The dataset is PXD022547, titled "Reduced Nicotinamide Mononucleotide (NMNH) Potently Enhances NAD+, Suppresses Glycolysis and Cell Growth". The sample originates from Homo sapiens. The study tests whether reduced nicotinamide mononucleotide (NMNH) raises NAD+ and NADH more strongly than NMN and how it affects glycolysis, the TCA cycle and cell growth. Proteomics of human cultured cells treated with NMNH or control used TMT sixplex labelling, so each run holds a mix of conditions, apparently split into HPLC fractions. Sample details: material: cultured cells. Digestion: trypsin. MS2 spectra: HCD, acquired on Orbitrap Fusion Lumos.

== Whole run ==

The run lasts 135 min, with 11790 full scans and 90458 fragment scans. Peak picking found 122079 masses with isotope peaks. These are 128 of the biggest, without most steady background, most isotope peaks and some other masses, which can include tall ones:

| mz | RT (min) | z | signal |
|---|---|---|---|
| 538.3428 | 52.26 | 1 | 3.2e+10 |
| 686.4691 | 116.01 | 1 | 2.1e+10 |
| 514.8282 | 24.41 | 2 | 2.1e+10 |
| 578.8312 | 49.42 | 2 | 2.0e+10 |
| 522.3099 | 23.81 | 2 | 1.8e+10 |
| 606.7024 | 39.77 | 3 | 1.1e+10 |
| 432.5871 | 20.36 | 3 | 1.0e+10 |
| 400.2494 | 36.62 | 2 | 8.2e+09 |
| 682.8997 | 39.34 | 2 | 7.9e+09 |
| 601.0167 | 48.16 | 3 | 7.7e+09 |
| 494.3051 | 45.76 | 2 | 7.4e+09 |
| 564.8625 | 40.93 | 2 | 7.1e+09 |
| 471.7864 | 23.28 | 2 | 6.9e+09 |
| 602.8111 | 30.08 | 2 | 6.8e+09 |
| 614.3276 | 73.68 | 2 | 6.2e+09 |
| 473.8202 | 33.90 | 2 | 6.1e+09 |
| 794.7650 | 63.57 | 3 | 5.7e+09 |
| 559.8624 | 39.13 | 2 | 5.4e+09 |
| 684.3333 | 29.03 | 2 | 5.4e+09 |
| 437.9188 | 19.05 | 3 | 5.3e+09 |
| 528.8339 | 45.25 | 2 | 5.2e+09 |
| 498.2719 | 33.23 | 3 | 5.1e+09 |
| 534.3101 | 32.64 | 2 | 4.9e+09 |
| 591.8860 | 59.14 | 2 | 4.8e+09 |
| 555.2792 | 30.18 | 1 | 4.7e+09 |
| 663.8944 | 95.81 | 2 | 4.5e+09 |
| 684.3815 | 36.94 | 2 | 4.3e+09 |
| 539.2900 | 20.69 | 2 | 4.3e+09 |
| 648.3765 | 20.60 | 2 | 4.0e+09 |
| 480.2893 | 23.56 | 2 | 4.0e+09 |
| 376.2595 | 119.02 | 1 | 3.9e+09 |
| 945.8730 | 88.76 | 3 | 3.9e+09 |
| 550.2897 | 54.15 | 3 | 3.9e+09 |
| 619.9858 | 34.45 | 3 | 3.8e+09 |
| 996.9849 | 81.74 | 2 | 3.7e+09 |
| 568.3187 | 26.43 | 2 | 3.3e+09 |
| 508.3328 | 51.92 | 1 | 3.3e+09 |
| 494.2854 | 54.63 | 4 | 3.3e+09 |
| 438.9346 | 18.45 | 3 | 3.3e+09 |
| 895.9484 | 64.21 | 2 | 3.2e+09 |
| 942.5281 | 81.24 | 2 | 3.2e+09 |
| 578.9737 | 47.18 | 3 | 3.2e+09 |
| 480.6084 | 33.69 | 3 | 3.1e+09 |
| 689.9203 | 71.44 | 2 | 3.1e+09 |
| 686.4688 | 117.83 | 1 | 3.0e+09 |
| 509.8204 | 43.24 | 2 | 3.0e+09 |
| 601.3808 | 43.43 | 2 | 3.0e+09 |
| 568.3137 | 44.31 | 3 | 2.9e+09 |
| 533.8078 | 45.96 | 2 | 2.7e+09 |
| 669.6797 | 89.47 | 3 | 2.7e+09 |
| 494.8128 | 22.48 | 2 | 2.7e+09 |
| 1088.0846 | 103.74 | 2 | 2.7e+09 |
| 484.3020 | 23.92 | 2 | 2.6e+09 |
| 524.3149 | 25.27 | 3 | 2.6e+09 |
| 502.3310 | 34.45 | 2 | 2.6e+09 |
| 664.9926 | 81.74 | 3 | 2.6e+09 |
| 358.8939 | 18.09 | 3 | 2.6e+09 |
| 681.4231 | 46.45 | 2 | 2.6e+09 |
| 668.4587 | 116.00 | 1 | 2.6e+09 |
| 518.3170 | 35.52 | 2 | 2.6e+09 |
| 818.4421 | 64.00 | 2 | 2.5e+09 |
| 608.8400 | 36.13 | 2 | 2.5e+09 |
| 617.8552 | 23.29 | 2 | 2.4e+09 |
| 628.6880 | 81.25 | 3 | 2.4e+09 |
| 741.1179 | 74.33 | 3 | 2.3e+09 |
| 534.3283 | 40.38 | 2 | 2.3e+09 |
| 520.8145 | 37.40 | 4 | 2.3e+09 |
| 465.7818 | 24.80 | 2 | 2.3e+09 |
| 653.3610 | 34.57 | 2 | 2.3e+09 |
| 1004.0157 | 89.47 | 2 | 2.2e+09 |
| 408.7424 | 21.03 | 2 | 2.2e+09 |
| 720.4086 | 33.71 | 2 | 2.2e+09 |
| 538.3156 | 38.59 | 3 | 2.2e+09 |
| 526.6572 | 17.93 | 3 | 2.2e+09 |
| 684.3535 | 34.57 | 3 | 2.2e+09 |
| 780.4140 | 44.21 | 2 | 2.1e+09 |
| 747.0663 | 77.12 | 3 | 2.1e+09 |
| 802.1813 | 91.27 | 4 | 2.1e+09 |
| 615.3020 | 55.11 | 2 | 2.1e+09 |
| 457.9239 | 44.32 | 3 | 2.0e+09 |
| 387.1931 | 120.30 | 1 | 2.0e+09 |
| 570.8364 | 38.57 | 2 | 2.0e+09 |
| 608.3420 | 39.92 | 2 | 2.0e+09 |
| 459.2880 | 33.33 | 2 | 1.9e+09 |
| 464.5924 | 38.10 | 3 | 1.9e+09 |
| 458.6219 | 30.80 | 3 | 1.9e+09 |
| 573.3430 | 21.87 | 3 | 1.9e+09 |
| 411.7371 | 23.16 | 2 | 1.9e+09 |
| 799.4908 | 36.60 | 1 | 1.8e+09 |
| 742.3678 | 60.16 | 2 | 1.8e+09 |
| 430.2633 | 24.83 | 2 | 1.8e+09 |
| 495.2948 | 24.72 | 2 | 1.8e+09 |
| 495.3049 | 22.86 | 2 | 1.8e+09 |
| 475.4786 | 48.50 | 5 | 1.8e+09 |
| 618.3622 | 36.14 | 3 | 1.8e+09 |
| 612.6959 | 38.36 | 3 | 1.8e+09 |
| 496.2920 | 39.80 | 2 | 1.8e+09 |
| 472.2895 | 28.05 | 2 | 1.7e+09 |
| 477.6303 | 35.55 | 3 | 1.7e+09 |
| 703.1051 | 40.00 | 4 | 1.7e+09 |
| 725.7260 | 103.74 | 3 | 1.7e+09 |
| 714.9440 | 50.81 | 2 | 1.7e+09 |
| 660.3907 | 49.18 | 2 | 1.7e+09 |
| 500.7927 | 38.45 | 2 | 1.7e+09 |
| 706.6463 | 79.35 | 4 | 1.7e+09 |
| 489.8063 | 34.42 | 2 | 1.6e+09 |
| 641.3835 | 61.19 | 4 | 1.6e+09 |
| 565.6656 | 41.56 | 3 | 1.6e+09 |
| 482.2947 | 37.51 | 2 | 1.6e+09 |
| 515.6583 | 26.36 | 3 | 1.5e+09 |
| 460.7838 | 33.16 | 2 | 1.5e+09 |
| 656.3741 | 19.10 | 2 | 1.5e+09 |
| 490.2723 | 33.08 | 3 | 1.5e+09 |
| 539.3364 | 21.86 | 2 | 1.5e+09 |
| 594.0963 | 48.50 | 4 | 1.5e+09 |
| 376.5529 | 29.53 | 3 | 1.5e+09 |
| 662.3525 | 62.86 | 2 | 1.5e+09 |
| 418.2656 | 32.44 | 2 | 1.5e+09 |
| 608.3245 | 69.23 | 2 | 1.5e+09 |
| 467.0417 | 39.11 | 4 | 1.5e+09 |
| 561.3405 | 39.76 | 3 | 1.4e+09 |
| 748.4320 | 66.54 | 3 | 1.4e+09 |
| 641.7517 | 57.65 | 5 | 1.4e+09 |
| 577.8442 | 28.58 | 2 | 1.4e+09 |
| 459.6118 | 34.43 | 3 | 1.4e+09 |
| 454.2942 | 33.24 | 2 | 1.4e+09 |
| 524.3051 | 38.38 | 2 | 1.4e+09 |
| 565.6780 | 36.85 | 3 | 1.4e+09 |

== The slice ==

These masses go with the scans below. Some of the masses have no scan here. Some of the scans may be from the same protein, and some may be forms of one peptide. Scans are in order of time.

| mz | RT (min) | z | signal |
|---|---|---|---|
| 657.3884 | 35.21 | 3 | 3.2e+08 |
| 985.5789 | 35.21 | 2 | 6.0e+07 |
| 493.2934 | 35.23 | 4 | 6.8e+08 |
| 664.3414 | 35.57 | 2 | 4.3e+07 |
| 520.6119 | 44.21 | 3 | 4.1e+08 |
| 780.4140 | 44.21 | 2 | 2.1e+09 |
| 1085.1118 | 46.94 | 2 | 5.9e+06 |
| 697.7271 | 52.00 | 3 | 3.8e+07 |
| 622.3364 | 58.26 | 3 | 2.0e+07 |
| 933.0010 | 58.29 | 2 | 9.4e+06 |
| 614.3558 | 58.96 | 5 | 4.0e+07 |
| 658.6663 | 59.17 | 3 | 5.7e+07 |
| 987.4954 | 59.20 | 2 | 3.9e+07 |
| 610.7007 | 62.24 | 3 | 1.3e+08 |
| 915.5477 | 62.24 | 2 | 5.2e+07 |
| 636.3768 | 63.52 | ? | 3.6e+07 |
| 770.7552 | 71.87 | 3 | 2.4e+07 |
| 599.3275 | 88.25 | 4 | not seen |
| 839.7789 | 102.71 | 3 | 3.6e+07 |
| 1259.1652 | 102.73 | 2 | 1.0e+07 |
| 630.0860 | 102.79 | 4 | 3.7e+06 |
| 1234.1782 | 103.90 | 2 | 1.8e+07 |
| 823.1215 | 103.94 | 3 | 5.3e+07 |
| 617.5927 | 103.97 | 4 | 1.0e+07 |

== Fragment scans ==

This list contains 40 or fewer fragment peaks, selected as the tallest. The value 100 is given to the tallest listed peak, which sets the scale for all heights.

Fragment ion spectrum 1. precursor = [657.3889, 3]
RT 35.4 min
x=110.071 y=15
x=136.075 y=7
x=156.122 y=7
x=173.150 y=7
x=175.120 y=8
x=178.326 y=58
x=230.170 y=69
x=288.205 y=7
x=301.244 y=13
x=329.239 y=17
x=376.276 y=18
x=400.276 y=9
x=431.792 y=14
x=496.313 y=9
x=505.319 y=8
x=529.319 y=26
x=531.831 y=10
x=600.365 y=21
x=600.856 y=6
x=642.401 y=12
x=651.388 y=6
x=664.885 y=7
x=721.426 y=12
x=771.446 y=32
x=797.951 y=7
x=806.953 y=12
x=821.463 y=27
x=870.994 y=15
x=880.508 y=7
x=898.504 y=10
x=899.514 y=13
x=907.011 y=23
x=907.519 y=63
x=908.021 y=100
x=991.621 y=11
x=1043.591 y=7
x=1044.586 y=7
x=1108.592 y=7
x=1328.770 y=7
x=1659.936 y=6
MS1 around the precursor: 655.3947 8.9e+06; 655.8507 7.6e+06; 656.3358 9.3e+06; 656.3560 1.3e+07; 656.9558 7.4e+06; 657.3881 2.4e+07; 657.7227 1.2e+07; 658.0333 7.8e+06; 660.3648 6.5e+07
Peptide: (tmt)-VAEIEHAEK(tmt)EK(tmt)
Posterior probability: 99%
From: T-complex protein 1 subunit beta (CCT2, P78371)
Peaks accounted for:
110.071 imm(H)
230.170 tag ion
301.244 a1
329.239 b1
376.276 y1
400.276 b2
431.792 y3^2
496.313 y4^2
505.319 y2
529.319 b3
531.831 y5^2
600.365 y6^2
642.401 b4
651.388 precursor-18^3
664.885 y7^2
721.426 y8^2
771.446 b5
797.951 b10^2
821.463 y10^2
991.621 y4
1108.592 b8
1328.770 y7

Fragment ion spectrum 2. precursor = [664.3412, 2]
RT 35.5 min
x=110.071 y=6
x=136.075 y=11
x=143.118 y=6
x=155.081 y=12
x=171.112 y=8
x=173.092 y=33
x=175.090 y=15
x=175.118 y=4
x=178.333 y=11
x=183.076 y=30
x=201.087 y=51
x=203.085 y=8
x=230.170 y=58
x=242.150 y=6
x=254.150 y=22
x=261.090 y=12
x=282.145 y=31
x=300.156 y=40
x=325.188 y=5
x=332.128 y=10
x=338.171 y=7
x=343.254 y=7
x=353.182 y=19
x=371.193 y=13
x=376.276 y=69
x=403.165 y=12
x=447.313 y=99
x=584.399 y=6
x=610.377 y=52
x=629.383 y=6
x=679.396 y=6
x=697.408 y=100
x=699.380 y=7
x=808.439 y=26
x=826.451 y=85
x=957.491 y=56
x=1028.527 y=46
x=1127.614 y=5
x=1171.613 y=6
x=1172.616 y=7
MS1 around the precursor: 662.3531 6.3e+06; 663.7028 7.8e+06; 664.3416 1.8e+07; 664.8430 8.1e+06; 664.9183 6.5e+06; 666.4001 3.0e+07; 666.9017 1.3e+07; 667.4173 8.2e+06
Peptide: EAVAMESYAK(tmt)
Posterior probability: 99%
From: T-complex protein 1 subunit beta (CCT2, P78371)
Peaks accounted for:
136.075 imm(Y)
143.118 int(AV-28)
171.112 int(AV)
173.092 a2
175.090 int(AM-28)
183.076 b2-18
201.087 b2
203.085 int(AM)
230.170 tag ion
242.150 int(AVA)
261.090 int(ME)
282.145 b3-18
300.156 b3
332.128 int(AME)
353.182 b4-18
371.193 b4
376.276 y1
447.313 y2
610.377 y3
679.396 y4-18
697.408 y4
808.439 y5-18
826.451 y5
957.491 y6
1028.527 y7

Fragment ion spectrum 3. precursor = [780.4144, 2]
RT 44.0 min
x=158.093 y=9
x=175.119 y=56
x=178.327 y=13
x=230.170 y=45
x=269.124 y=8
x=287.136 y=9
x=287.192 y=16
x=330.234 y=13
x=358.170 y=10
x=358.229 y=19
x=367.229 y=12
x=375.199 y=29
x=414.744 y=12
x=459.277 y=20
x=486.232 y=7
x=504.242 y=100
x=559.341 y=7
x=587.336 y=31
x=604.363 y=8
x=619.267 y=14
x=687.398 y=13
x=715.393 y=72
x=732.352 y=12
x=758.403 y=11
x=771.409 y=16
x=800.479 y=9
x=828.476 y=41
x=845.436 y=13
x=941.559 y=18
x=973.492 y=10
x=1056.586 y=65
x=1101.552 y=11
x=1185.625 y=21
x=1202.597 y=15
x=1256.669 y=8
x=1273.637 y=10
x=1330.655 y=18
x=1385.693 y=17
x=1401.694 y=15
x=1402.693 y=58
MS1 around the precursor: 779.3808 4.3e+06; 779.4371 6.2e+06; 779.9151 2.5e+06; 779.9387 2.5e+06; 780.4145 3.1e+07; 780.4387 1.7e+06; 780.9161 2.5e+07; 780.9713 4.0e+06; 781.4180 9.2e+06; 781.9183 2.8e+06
Peptide: (tmt)-GATQQILDEAER
Posterior probability: 99%
From: T-complex protein 1 subunit beta (CCT2, P78371)
Peaks accounted for:
158.093 y1-17
175.119 y1
230.170 tag ion
287.136 y2-17
287.192 b1
330.234 a2
358.170 y3-17
358.229 b2
375.199 y3
459.277 b3
486.232 y4-18
504.242 y4
559.341 a4
587.336 b4
619.267 y5
687.398 a5
715.393 b5
732.352 y6
771.409 precursor-18^2
800.479 a6
828.476 b6
845.436 y7
941.559 b7
973.492 y8
1056.586 b8
1101.552 y9
1185.625 b9
1202.597 y10
1256.669 b10
1273.637 y11

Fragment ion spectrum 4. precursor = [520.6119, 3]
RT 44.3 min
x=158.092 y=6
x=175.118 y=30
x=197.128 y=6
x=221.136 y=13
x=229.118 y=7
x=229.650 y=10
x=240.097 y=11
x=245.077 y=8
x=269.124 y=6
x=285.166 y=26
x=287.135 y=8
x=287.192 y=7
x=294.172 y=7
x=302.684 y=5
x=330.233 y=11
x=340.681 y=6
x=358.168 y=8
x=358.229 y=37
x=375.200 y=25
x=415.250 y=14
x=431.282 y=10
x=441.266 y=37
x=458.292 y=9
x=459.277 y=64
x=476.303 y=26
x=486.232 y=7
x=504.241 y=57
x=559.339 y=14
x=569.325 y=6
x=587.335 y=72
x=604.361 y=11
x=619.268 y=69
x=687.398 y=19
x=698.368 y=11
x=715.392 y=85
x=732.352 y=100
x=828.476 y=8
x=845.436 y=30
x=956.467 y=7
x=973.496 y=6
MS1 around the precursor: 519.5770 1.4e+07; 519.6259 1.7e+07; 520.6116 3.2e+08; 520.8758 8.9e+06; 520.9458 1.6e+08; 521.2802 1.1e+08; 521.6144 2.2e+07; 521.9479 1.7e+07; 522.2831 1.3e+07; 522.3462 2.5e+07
The same neutral mass as scan 3, at another charge and at about the same time. Recurring here: that scan's b6, y1, y3, y4, y5, y6, y7 and y8.
Peptide: (tmt)-GATQQILDEAER
Posterior probability: 99%
From: T-complex protein 1 subunit beta (CCT2, P78371)
Peaks accounted for:
158.092 y1-17
175.118 y1
229.118 int(LD)
245.077 int(DE)
287.135 y2-17
287.192 b1
330.233 a2
358.168 y3-17
358.229 b2
375.200 y3
431.282 a3
441.266 b3-18
459.277 b3
486.232 y4-18
504.241 y4
559.339 a4
569.325 b4-18
587.335 b4
619.268 y5
687.398 a5
698.368 b5-17
715.392 b5
732.352 y6
828.476 b6
845.436 y7
956.467 y8-17
973.496 y8

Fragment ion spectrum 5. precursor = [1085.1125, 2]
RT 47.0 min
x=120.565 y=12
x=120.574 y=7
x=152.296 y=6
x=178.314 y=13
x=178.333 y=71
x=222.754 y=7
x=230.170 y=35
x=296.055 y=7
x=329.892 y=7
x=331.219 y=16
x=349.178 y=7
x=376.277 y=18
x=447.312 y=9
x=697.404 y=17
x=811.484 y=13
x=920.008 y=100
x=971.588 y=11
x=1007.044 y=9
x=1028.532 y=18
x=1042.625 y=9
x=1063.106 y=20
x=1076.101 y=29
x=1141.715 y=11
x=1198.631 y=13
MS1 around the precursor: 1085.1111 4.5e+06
Relative to scan 2, the neutral mass is about 841.54 Da heavier. Shared peaks include scan 2's y1, y2, y4 and y7. Shifted by that mass: scan 2's b2 to 1042.625 (b6 here), b3 to 1141.715 (b7 here).
Peptide: (tmt)-TPGK(tmt)EAVAMESYAK(tmt)
Posterior probability: 99%
From: T-complex protein 1 subunit beta (CCT2, P78371)
Peaks accounted for:
230.170 tag ion
331.219 b1
376.277 y1
447.312 y2
697.404 y4
811.484 int(PGK(tmt)EAV)
920.008 y13^2
971.588 b5
1028.532 y7
1042.625 b6
1076.101 precursor-18^2
1141.715 b7
1198.631 y9

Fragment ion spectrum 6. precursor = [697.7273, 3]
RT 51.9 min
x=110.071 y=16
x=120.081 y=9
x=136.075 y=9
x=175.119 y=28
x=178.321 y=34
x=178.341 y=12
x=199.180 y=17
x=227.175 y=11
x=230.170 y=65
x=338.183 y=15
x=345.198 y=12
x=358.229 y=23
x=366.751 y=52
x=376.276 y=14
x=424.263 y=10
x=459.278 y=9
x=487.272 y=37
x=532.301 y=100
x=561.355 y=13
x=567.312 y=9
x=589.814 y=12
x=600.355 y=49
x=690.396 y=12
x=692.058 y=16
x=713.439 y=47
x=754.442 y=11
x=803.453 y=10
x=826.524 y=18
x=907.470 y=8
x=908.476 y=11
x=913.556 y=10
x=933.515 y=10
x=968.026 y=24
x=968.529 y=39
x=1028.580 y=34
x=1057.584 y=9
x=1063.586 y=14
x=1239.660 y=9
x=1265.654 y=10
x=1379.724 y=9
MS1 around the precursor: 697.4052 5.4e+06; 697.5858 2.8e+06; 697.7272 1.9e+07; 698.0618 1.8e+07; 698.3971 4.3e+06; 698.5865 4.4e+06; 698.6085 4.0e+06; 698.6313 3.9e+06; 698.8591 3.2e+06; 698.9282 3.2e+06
Peptide: (tmt)-QELILSN(deam)SEDK(tmt)SIR
Posterior probability: 99%
From: Coatomer subunit alpha (COPA, P53621)
Peaks accounted for:
175.119 y1
199.180 int(LI-28)
227.175 int(LI)
230.170 tag ion
358.229 b1
366.751 y4^2
424.263 y5^2
459.278 a2
487.272 b2
532.301 y7^2
589.814 y8^2
600.355 b3
692.058 precursor-17^3
713.439 b4
826.524 b5
913.556 b6
1028.580 b7
1063.586 y7
1265.654 y9

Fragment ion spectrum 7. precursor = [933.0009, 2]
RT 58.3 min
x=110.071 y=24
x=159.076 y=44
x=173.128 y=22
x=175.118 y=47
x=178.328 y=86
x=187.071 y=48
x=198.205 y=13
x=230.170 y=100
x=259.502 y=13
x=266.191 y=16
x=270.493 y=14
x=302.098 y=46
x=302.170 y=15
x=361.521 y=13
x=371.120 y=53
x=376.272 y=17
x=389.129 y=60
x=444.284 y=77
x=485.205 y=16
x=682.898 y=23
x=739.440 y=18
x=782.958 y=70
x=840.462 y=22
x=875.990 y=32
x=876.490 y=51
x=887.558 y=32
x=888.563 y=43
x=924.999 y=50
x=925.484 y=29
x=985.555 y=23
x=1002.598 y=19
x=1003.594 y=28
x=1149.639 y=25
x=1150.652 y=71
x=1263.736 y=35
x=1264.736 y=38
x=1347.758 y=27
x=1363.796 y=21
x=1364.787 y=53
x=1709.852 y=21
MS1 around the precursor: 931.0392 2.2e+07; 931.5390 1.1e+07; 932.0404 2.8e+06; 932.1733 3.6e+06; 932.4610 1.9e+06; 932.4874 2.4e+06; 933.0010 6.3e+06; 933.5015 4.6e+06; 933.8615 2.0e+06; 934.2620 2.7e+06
Peptide: DADSITLFDVQQK(tmt)R
Posterior probability: 99%
From: Coatomer subunit alpha (COPA, P53621)
Peaks accounted for:
159.076 a2
175.118 y1
187.071 b2
230.170 tag ion
302.098 b3
302.170 int(SIT)
371.120 b4-18
389.129 b4
887.558 y5
985.555 y6-17
1002.598 y6
1149.639 y7
1363.796 y9

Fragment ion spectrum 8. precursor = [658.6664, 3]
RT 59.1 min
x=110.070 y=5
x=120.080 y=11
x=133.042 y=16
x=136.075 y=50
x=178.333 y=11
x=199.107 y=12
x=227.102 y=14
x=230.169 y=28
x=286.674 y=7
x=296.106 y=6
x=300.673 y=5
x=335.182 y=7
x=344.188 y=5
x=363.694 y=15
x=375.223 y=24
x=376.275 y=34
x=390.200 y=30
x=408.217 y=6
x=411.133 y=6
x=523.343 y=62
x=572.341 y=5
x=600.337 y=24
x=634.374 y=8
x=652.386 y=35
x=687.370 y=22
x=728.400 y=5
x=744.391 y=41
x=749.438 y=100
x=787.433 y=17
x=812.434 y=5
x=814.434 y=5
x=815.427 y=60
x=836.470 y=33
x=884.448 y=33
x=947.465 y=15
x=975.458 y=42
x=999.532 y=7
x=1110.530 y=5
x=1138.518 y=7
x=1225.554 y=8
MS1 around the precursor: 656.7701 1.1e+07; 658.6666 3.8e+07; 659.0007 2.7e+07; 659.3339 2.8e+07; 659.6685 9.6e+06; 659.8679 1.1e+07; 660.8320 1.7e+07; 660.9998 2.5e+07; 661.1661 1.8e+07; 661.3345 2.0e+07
Peptide: (tmt)-C(cam)PLSGAC(cam)YSPEFK(tmt)
Posterior probability: 99%
From: Coatomer subunit alpha (COPA, P53621)
Peaks accounted for:
120.080 imm(F)
133.042 imm(C(cam))
136.075 imm(Y)
199.107 int(PE-28)
227.102 int(PE)
230.169 tag ion
375.223 y4^2
376.275 y1
390.200 b1
411.133 int(C(cam)YS)
523.343 y2
572.341 a3
600.337 b3
634.374 y3-18
652.386 y3
687.370 b4
744.391 b5
749.438 y4
787.433 a6
815.427 b6
836.470 y5
947.465 a7
975.458 b7
999.532 y6
1110.530 a8
1138.518 b8
1225.554 b9

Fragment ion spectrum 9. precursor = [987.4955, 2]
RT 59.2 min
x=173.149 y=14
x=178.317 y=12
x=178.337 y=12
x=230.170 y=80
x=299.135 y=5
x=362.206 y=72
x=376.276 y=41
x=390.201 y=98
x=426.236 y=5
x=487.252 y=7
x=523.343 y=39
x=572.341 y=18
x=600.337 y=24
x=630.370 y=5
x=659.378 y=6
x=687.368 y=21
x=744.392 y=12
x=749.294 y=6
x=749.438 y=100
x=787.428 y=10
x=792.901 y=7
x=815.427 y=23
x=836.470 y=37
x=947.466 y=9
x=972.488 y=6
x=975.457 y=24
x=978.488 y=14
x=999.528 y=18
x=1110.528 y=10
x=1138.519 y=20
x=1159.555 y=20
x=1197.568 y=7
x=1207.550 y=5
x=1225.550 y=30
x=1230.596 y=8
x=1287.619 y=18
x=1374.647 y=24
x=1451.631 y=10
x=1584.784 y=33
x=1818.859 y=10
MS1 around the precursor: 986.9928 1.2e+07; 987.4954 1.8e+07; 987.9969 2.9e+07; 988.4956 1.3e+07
The same neutral mass as scan 8, at another charge and at about the same time. Recurring here: that scan's b7, b8, b9, y1, y2, y4, y5 and y6.
Peptide: (tmt)-C(cam)PLSGAC(cam)YSPEFK(tmt)
Posterior probability: 99%
From: Coatomer subunit alpha (COPA, P53621)
Peaks accounted for:
230.170 tag ion
362.206 a1
376.276 y1
390.201 b1
426.236 int(PLSGA)
487.252 b2
523.343 y2
572.341 a3
600.337 b3
659.378 a4
687.368 b4
744.392 b5
749.438 y4
787.428 a6
792.901 y12^2
815.427 b6
836.470 y5
947.466 a7
975.457 b7
978.488 precursor-18^2
999.528 y6
1110.528 a8
1138.519 b8
1159.555 y7
1207.550 b9-18
1225.550 b9
1230.596 y8
1287.619 y9
1374.647 y10
1451.631 b11
1584.784 y12

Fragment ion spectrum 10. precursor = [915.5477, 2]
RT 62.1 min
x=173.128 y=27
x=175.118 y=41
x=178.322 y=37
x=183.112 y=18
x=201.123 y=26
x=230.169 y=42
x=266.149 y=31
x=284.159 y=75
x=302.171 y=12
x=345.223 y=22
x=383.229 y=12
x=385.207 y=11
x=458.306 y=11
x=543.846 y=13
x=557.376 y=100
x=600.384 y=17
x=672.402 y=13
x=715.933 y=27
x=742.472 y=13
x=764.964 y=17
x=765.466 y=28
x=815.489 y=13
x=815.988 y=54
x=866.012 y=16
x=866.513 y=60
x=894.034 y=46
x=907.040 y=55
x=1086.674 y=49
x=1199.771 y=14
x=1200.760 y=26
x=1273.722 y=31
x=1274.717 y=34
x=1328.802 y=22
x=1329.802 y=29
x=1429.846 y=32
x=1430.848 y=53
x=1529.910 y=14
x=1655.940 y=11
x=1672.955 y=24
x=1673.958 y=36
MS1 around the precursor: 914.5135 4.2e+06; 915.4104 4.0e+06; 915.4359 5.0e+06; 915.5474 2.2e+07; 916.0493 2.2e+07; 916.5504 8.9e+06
Peptide: VTTVTEIGK(tmt)DVIGLR
Posterior probability: 99%
From: Coatomer subunit alpha (COPA, P53621)
Peaks accounted for:
173.128 a2
175.118 y1
183.112 b2-18
201.123 b2
230.169 tag ion
284.159 b3-18
302.171 b3
345.223 y3
383.229 b4-18
385.207 int(DVIG)
458.306 y4
543.846 y8^2
557.376 y5
600.384 y9^2
672.402 y6
764.964 y12^2
765.466 y12^2 iso1
815.489 y13^2
866.012 y14^2
907.040 precursor-17^2
1086.674 y8
1199.771 y9
1273.722 b10
1274.717 b10 iso1
1328.802 y10
1329.802 y10 iso1
1429.846 y11
1430.848 y11 iso1

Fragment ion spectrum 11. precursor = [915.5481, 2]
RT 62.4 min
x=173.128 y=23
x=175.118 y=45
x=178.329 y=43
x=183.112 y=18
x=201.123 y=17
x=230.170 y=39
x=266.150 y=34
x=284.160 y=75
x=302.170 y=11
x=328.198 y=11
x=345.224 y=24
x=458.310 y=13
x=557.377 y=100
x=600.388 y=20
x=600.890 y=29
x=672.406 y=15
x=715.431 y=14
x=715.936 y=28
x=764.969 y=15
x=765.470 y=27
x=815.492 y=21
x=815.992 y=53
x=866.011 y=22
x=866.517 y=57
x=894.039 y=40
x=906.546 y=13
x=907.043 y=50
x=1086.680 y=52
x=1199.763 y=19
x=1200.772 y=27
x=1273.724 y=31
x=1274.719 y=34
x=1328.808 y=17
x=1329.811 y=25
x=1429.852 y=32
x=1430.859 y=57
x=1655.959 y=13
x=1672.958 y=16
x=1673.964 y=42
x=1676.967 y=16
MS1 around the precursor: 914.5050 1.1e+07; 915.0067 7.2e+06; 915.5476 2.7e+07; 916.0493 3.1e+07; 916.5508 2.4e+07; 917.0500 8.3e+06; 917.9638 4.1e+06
The same precursor as scan 10 and at about the same time. Shared peaks include scan 10's y8, y9, y9^2, y10, y11, y12^2, y13^2 and y14^2.
Peptide: VTTVTEIGK(tmt)DVIGLR
Posterior probability: 99%
From: Coatomer subunit alpha (COPA, P53621)
Peaks accounted for:
173.128 a2
175.118 y1
183.112 b2-18
201.123 b2
230.170 tag ion
284.160 b3-18
302.170 b3
328.198 y3-17
345.224 y3
458.310 y4
557.377 y5
600.388 y9^2
600.890 y9^2 iso1
672.406 y6
715.431 y11^2
764.969 y12^2
765.470 y12^2 iso1
815.492 y13^2
866.011 y14^2
906.546 precursor-18^2
907.043 precursor-17^2
1086.680 y8
1199.763 y9
1200.772 y9 iso1
1273.724 b10
1274.719 b10 iso1
1328.808 y10
1329.811 y10 iso1
1429.852 y11
1655.959 b14

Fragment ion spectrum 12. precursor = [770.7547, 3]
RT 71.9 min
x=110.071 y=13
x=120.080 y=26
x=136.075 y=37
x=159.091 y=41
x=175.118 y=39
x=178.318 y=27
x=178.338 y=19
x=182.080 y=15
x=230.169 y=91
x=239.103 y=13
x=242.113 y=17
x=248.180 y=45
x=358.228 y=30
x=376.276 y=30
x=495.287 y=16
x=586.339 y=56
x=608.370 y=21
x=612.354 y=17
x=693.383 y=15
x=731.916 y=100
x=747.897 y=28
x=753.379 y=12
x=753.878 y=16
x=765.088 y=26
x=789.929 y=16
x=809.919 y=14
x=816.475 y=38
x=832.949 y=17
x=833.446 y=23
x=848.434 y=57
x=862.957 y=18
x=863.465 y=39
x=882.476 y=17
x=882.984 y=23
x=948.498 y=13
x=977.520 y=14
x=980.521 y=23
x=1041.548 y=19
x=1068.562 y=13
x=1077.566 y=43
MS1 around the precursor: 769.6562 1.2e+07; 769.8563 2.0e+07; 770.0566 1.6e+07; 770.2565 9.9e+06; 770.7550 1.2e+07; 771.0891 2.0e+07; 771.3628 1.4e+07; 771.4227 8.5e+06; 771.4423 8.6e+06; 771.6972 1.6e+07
Peptide: (tmt)-QLDFN(deam)SSK(tmt)DVAVMQLR
Posterior probability: 80%
From: Coatomer subunit alpha (COPA, P53621), if the peptide is right
Peaks accounted for:
120.080 imm(F)
175.118 y1
230.169 tag ion
358.228 b1
586.339 b3
731.916 y11^2
747.897 b9^2
765.088 precursor-17^3
816.475 y7
832.949 b11^2
833.446 b11^2 iso1
848.434 b5
862.957 y13^2
882.476 b12^2
882.984 b12^2 iso1
1068.562 b15^2

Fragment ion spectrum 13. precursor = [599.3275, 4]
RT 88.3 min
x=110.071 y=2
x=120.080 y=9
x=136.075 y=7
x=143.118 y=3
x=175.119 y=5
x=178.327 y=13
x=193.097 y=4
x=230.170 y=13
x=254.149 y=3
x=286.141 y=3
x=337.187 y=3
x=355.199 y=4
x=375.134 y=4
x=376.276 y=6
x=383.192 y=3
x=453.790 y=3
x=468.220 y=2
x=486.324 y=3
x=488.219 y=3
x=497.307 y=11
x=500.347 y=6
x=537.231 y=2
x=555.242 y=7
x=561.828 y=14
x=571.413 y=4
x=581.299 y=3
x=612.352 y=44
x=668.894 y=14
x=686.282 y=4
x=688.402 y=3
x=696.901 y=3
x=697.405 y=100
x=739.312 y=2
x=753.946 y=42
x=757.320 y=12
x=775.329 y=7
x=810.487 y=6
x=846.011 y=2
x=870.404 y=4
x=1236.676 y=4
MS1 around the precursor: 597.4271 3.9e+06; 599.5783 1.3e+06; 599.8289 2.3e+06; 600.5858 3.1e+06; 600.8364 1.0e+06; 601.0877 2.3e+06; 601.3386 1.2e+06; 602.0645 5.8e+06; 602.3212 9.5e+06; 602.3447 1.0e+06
Peptide: EGTIGDMAILGITESFQVK(tmt)R
Posterior probability: 99%
From: T-complex protein 1 subunit beta (CCT2, P78371)
Peaks accounted for:
120.080 imm(F)
175.119 y1
230.170 tag ion
286.141 int(IGD)
375.134 int(GDMA)
383.192 b4-18
453.790 y5^2
497.307 y6^2
555.242 b6-18
561.828 y7^2
612.352 y8^2
668.894 y9^2
686.282 b7-18
688.402 y10-18^2
697.405 y10^2
753.946 y11^2
757.320 b8-18
775.329 b8
810.487 y12^2
846.011 y13^2
870.404 b9-18

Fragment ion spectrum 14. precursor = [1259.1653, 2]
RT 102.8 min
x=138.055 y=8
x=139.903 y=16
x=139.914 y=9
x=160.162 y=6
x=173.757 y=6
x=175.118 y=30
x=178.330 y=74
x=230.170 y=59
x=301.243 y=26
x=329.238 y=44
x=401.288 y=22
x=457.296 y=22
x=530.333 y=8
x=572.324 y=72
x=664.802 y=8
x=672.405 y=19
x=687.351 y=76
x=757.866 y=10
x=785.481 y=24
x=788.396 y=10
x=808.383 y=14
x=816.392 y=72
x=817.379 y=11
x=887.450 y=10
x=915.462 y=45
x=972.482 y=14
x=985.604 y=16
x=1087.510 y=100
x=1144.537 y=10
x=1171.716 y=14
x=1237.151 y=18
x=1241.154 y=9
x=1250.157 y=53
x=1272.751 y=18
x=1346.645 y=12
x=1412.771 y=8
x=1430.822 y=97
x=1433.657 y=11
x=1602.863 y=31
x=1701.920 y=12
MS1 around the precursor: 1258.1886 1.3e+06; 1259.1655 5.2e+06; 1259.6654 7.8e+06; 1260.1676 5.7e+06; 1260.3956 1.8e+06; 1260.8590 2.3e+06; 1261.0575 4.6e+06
Peptide: (tmt)-VQDDEVGDGTTSVTVLAAELLR
Posterior probability: 99%
From: T-complex protein 1 subunit beta (CCT2, P78371)
Peaks accounted for:
175.118 y1
230.170 tag ion
301.243 a1
329.238 b1
401.288 y3
457.296 b2
530.333 y4
572.324 b3
672.405 y6
687.351 b4
785.481 y7
788.396 a5
816.392 b5
915.462 b6
972.482 b7
985.604 y9
1087.510 b8
1144.537 b9
1171.716 y11
1250.157 precursor-18^2
1272.751 y12
1430.822 y14
1433.657 b12
1602.863 y16
1701.920 y17

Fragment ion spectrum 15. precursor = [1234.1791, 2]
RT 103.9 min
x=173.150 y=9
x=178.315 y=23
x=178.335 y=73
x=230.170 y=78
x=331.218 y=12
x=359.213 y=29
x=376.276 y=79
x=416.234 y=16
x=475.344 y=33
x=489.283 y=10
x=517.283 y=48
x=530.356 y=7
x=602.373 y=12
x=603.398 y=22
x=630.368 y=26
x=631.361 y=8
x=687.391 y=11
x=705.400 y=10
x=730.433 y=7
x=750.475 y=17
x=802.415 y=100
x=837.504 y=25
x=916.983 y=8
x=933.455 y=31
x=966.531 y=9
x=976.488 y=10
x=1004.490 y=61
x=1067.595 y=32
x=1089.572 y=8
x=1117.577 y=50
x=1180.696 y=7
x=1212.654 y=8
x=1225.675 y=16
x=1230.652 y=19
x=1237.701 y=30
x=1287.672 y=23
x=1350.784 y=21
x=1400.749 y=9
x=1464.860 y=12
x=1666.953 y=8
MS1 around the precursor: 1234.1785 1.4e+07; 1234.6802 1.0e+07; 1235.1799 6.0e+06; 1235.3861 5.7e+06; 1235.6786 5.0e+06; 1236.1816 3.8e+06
Peptide: (tmt)-EGTIGDMAILGITESFQVK(tmt)
Posterior probability: 99%
From: T-complex protein 1 subunit beta (CCT2, P78371)
Peaks accounted for:
230.170 tag ion
331.218 a1
359.213 b1
376.276 y1
416.234 b2
475.344 y2
489.283 a3
517.283 b3
602.373 a4
603.398 y3
630.368 b4
687.391 b5
750.475 y4
802.415 b6
837.504 y5
933.455 b7
1004.490 b8
1067.595 y7
1117.577 b9
1212.654 b10-18
1225.675 precursor-17^2
1230.652 b10
1237.701 y9
1287.672 b11
1350.784 y10

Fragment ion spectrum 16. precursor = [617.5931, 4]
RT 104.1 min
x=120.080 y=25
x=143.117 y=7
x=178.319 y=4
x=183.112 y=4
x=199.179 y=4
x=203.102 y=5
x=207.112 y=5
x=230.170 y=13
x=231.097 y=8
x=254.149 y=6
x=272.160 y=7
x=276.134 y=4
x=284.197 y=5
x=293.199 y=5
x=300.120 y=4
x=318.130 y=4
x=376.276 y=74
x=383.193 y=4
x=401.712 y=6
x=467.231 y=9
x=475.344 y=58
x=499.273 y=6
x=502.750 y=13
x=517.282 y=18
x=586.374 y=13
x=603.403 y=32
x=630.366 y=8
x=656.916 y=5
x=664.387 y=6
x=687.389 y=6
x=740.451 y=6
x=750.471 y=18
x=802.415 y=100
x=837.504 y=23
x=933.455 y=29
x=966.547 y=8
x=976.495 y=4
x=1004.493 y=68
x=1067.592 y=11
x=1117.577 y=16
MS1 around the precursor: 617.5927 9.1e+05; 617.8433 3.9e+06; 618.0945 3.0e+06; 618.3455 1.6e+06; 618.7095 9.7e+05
Same neutral mass as scan 15, at another charge and at about the same time. The peaks in common include scan 15's b8, b9, y1, y2, y3, y4, y5 and y7.
Peptide: (tmt)-EGTIGDMAILGITESFQVK(tmt)
Posterior probability: 99%
From: T-complex protein 1 subunit beta (CCT2, P78371)
Peaks accounted for:
120.080 imm(F)
203.102 int(TE-28)
230.170 tag ion
231.097 int(TE)
254.149 int(GTI-18)
272.160 int(GTI)
276.134 int(FQ)
284.197 int(ILG)
300.120 int(TES-18)
318.130 int(TES)
376.276 y1
475.344 y2
499.273 b3-18
517.282 b3
586.374 y3-17
603.403 y3
630.366 b4
687.389 b5
750.471 y4
802.415 b6
837.504 y5
933.455 b7
966.547 y6
976.495 a8
1004.493 b8
1067.592 y7
1117.577 b9

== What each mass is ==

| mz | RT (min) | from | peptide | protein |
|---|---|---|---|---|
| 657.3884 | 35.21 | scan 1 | (tmt)-VAEIEHAEK(tmt)EK(tmt) | CCT2 |
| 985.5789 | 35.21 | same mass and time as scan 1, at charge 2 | (tmt)-VAEIEHAEK(tmt)EK(tmt) | CCT2 |
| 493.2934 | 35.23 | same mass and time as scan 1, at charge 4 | (tmt)-VAEIEHAEK(tmt)EK(tmt) | CCT2 |
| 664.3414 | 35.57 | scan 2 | EAVAMESYAK(tmt) | CCT2 |
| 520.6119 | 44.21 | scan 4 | (tmt)-GATQQILDEAER | CCT2 |
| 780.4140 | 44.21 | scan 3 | (tmt)-GATQQILDEAER | CCT2 |
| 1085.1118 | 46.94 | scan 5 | (tmt)-TPGK(tmt)EAVAMESYAK(tmt) | CCT2 |
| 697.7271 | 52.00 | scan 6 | (tmt)-QELILSN(deam)SEDK(tmt)SIR | COPA |
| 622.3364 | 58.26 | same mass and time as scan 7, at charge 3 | DADSITLFDVQQK(tmt)R | COPA |
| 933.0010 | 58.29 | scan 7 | DADSITLFDVQQK(tmt)R | COPA |
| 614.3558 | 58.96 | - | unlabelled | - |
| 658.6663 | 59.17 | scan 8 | (tmt)-C(cam)PLSGAC(cam)YSPEFK(tmt) | COPA |
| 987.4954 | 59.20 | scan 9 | (tmt)-C(cam)PLSGAC(cam)YSPEFK(tmt) | COPA |
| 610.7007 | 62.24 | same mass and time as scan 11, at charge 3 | VTTVTEIGK(tmt)DVIGLR | COPA |
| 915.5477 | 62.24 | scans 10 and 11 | VTTVTEIGK(tmt)DVIGLR | COPA |
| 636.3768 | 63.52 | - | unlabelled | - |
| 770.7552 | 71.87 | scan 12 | (tmt)-QLDFN(deam)SSK(tmt)DVAVMQLR (uncertain) | COPA, if the peptide is right |
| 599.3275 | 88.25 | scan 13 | EGTIGDMAILGITESFQVK(tmt)R | CCT2 |
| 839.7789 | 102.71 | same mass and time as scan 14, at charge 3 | (tmt)-VQDDEVGDGTTSVTVLAAELLR | CCT2 |
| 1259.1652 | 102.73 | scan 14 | (tmt)-VQDDEVGDGTTSVTVLAAELLR | CCT2 |
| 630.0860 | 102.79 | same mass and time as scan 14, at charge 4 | (tmt)-VQDDEVGDGTTSVTVLAAELLR | CCT2 |
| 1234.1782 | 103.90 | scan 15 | (tmt)-EGTIGDMAILGITESFQVK(tmt) | CCT2 |
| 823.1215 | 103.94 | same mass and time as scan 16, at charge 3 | (tmt)-EGTIGDMAILGITESFQVK(tmt) | CCT2 |
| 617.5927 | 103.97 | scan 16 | (tmt)-EGTIGDMAILGITESFQVK(tmt) | CCT2 |

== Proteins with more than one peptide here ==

- Scans 1, 2, 3, 4, 5, 13, 14, 15 and 16: 7 peptides of T-complex protein 1 subunit beta (CCT2, P78371). These scans cover residues 90-111, 264-274, 377-388, 428-441 and 482-501 of its 535 residues.
- Scans 6, 7, 8, 9, 10 and 11: 4 peptides of Coatomer subunit alpha (COPA, P53621). These scans cover residues 261-274, 468-481, 1185-1197 and 1203-1217 of its 1224 residues. Scan 12 may belong here too.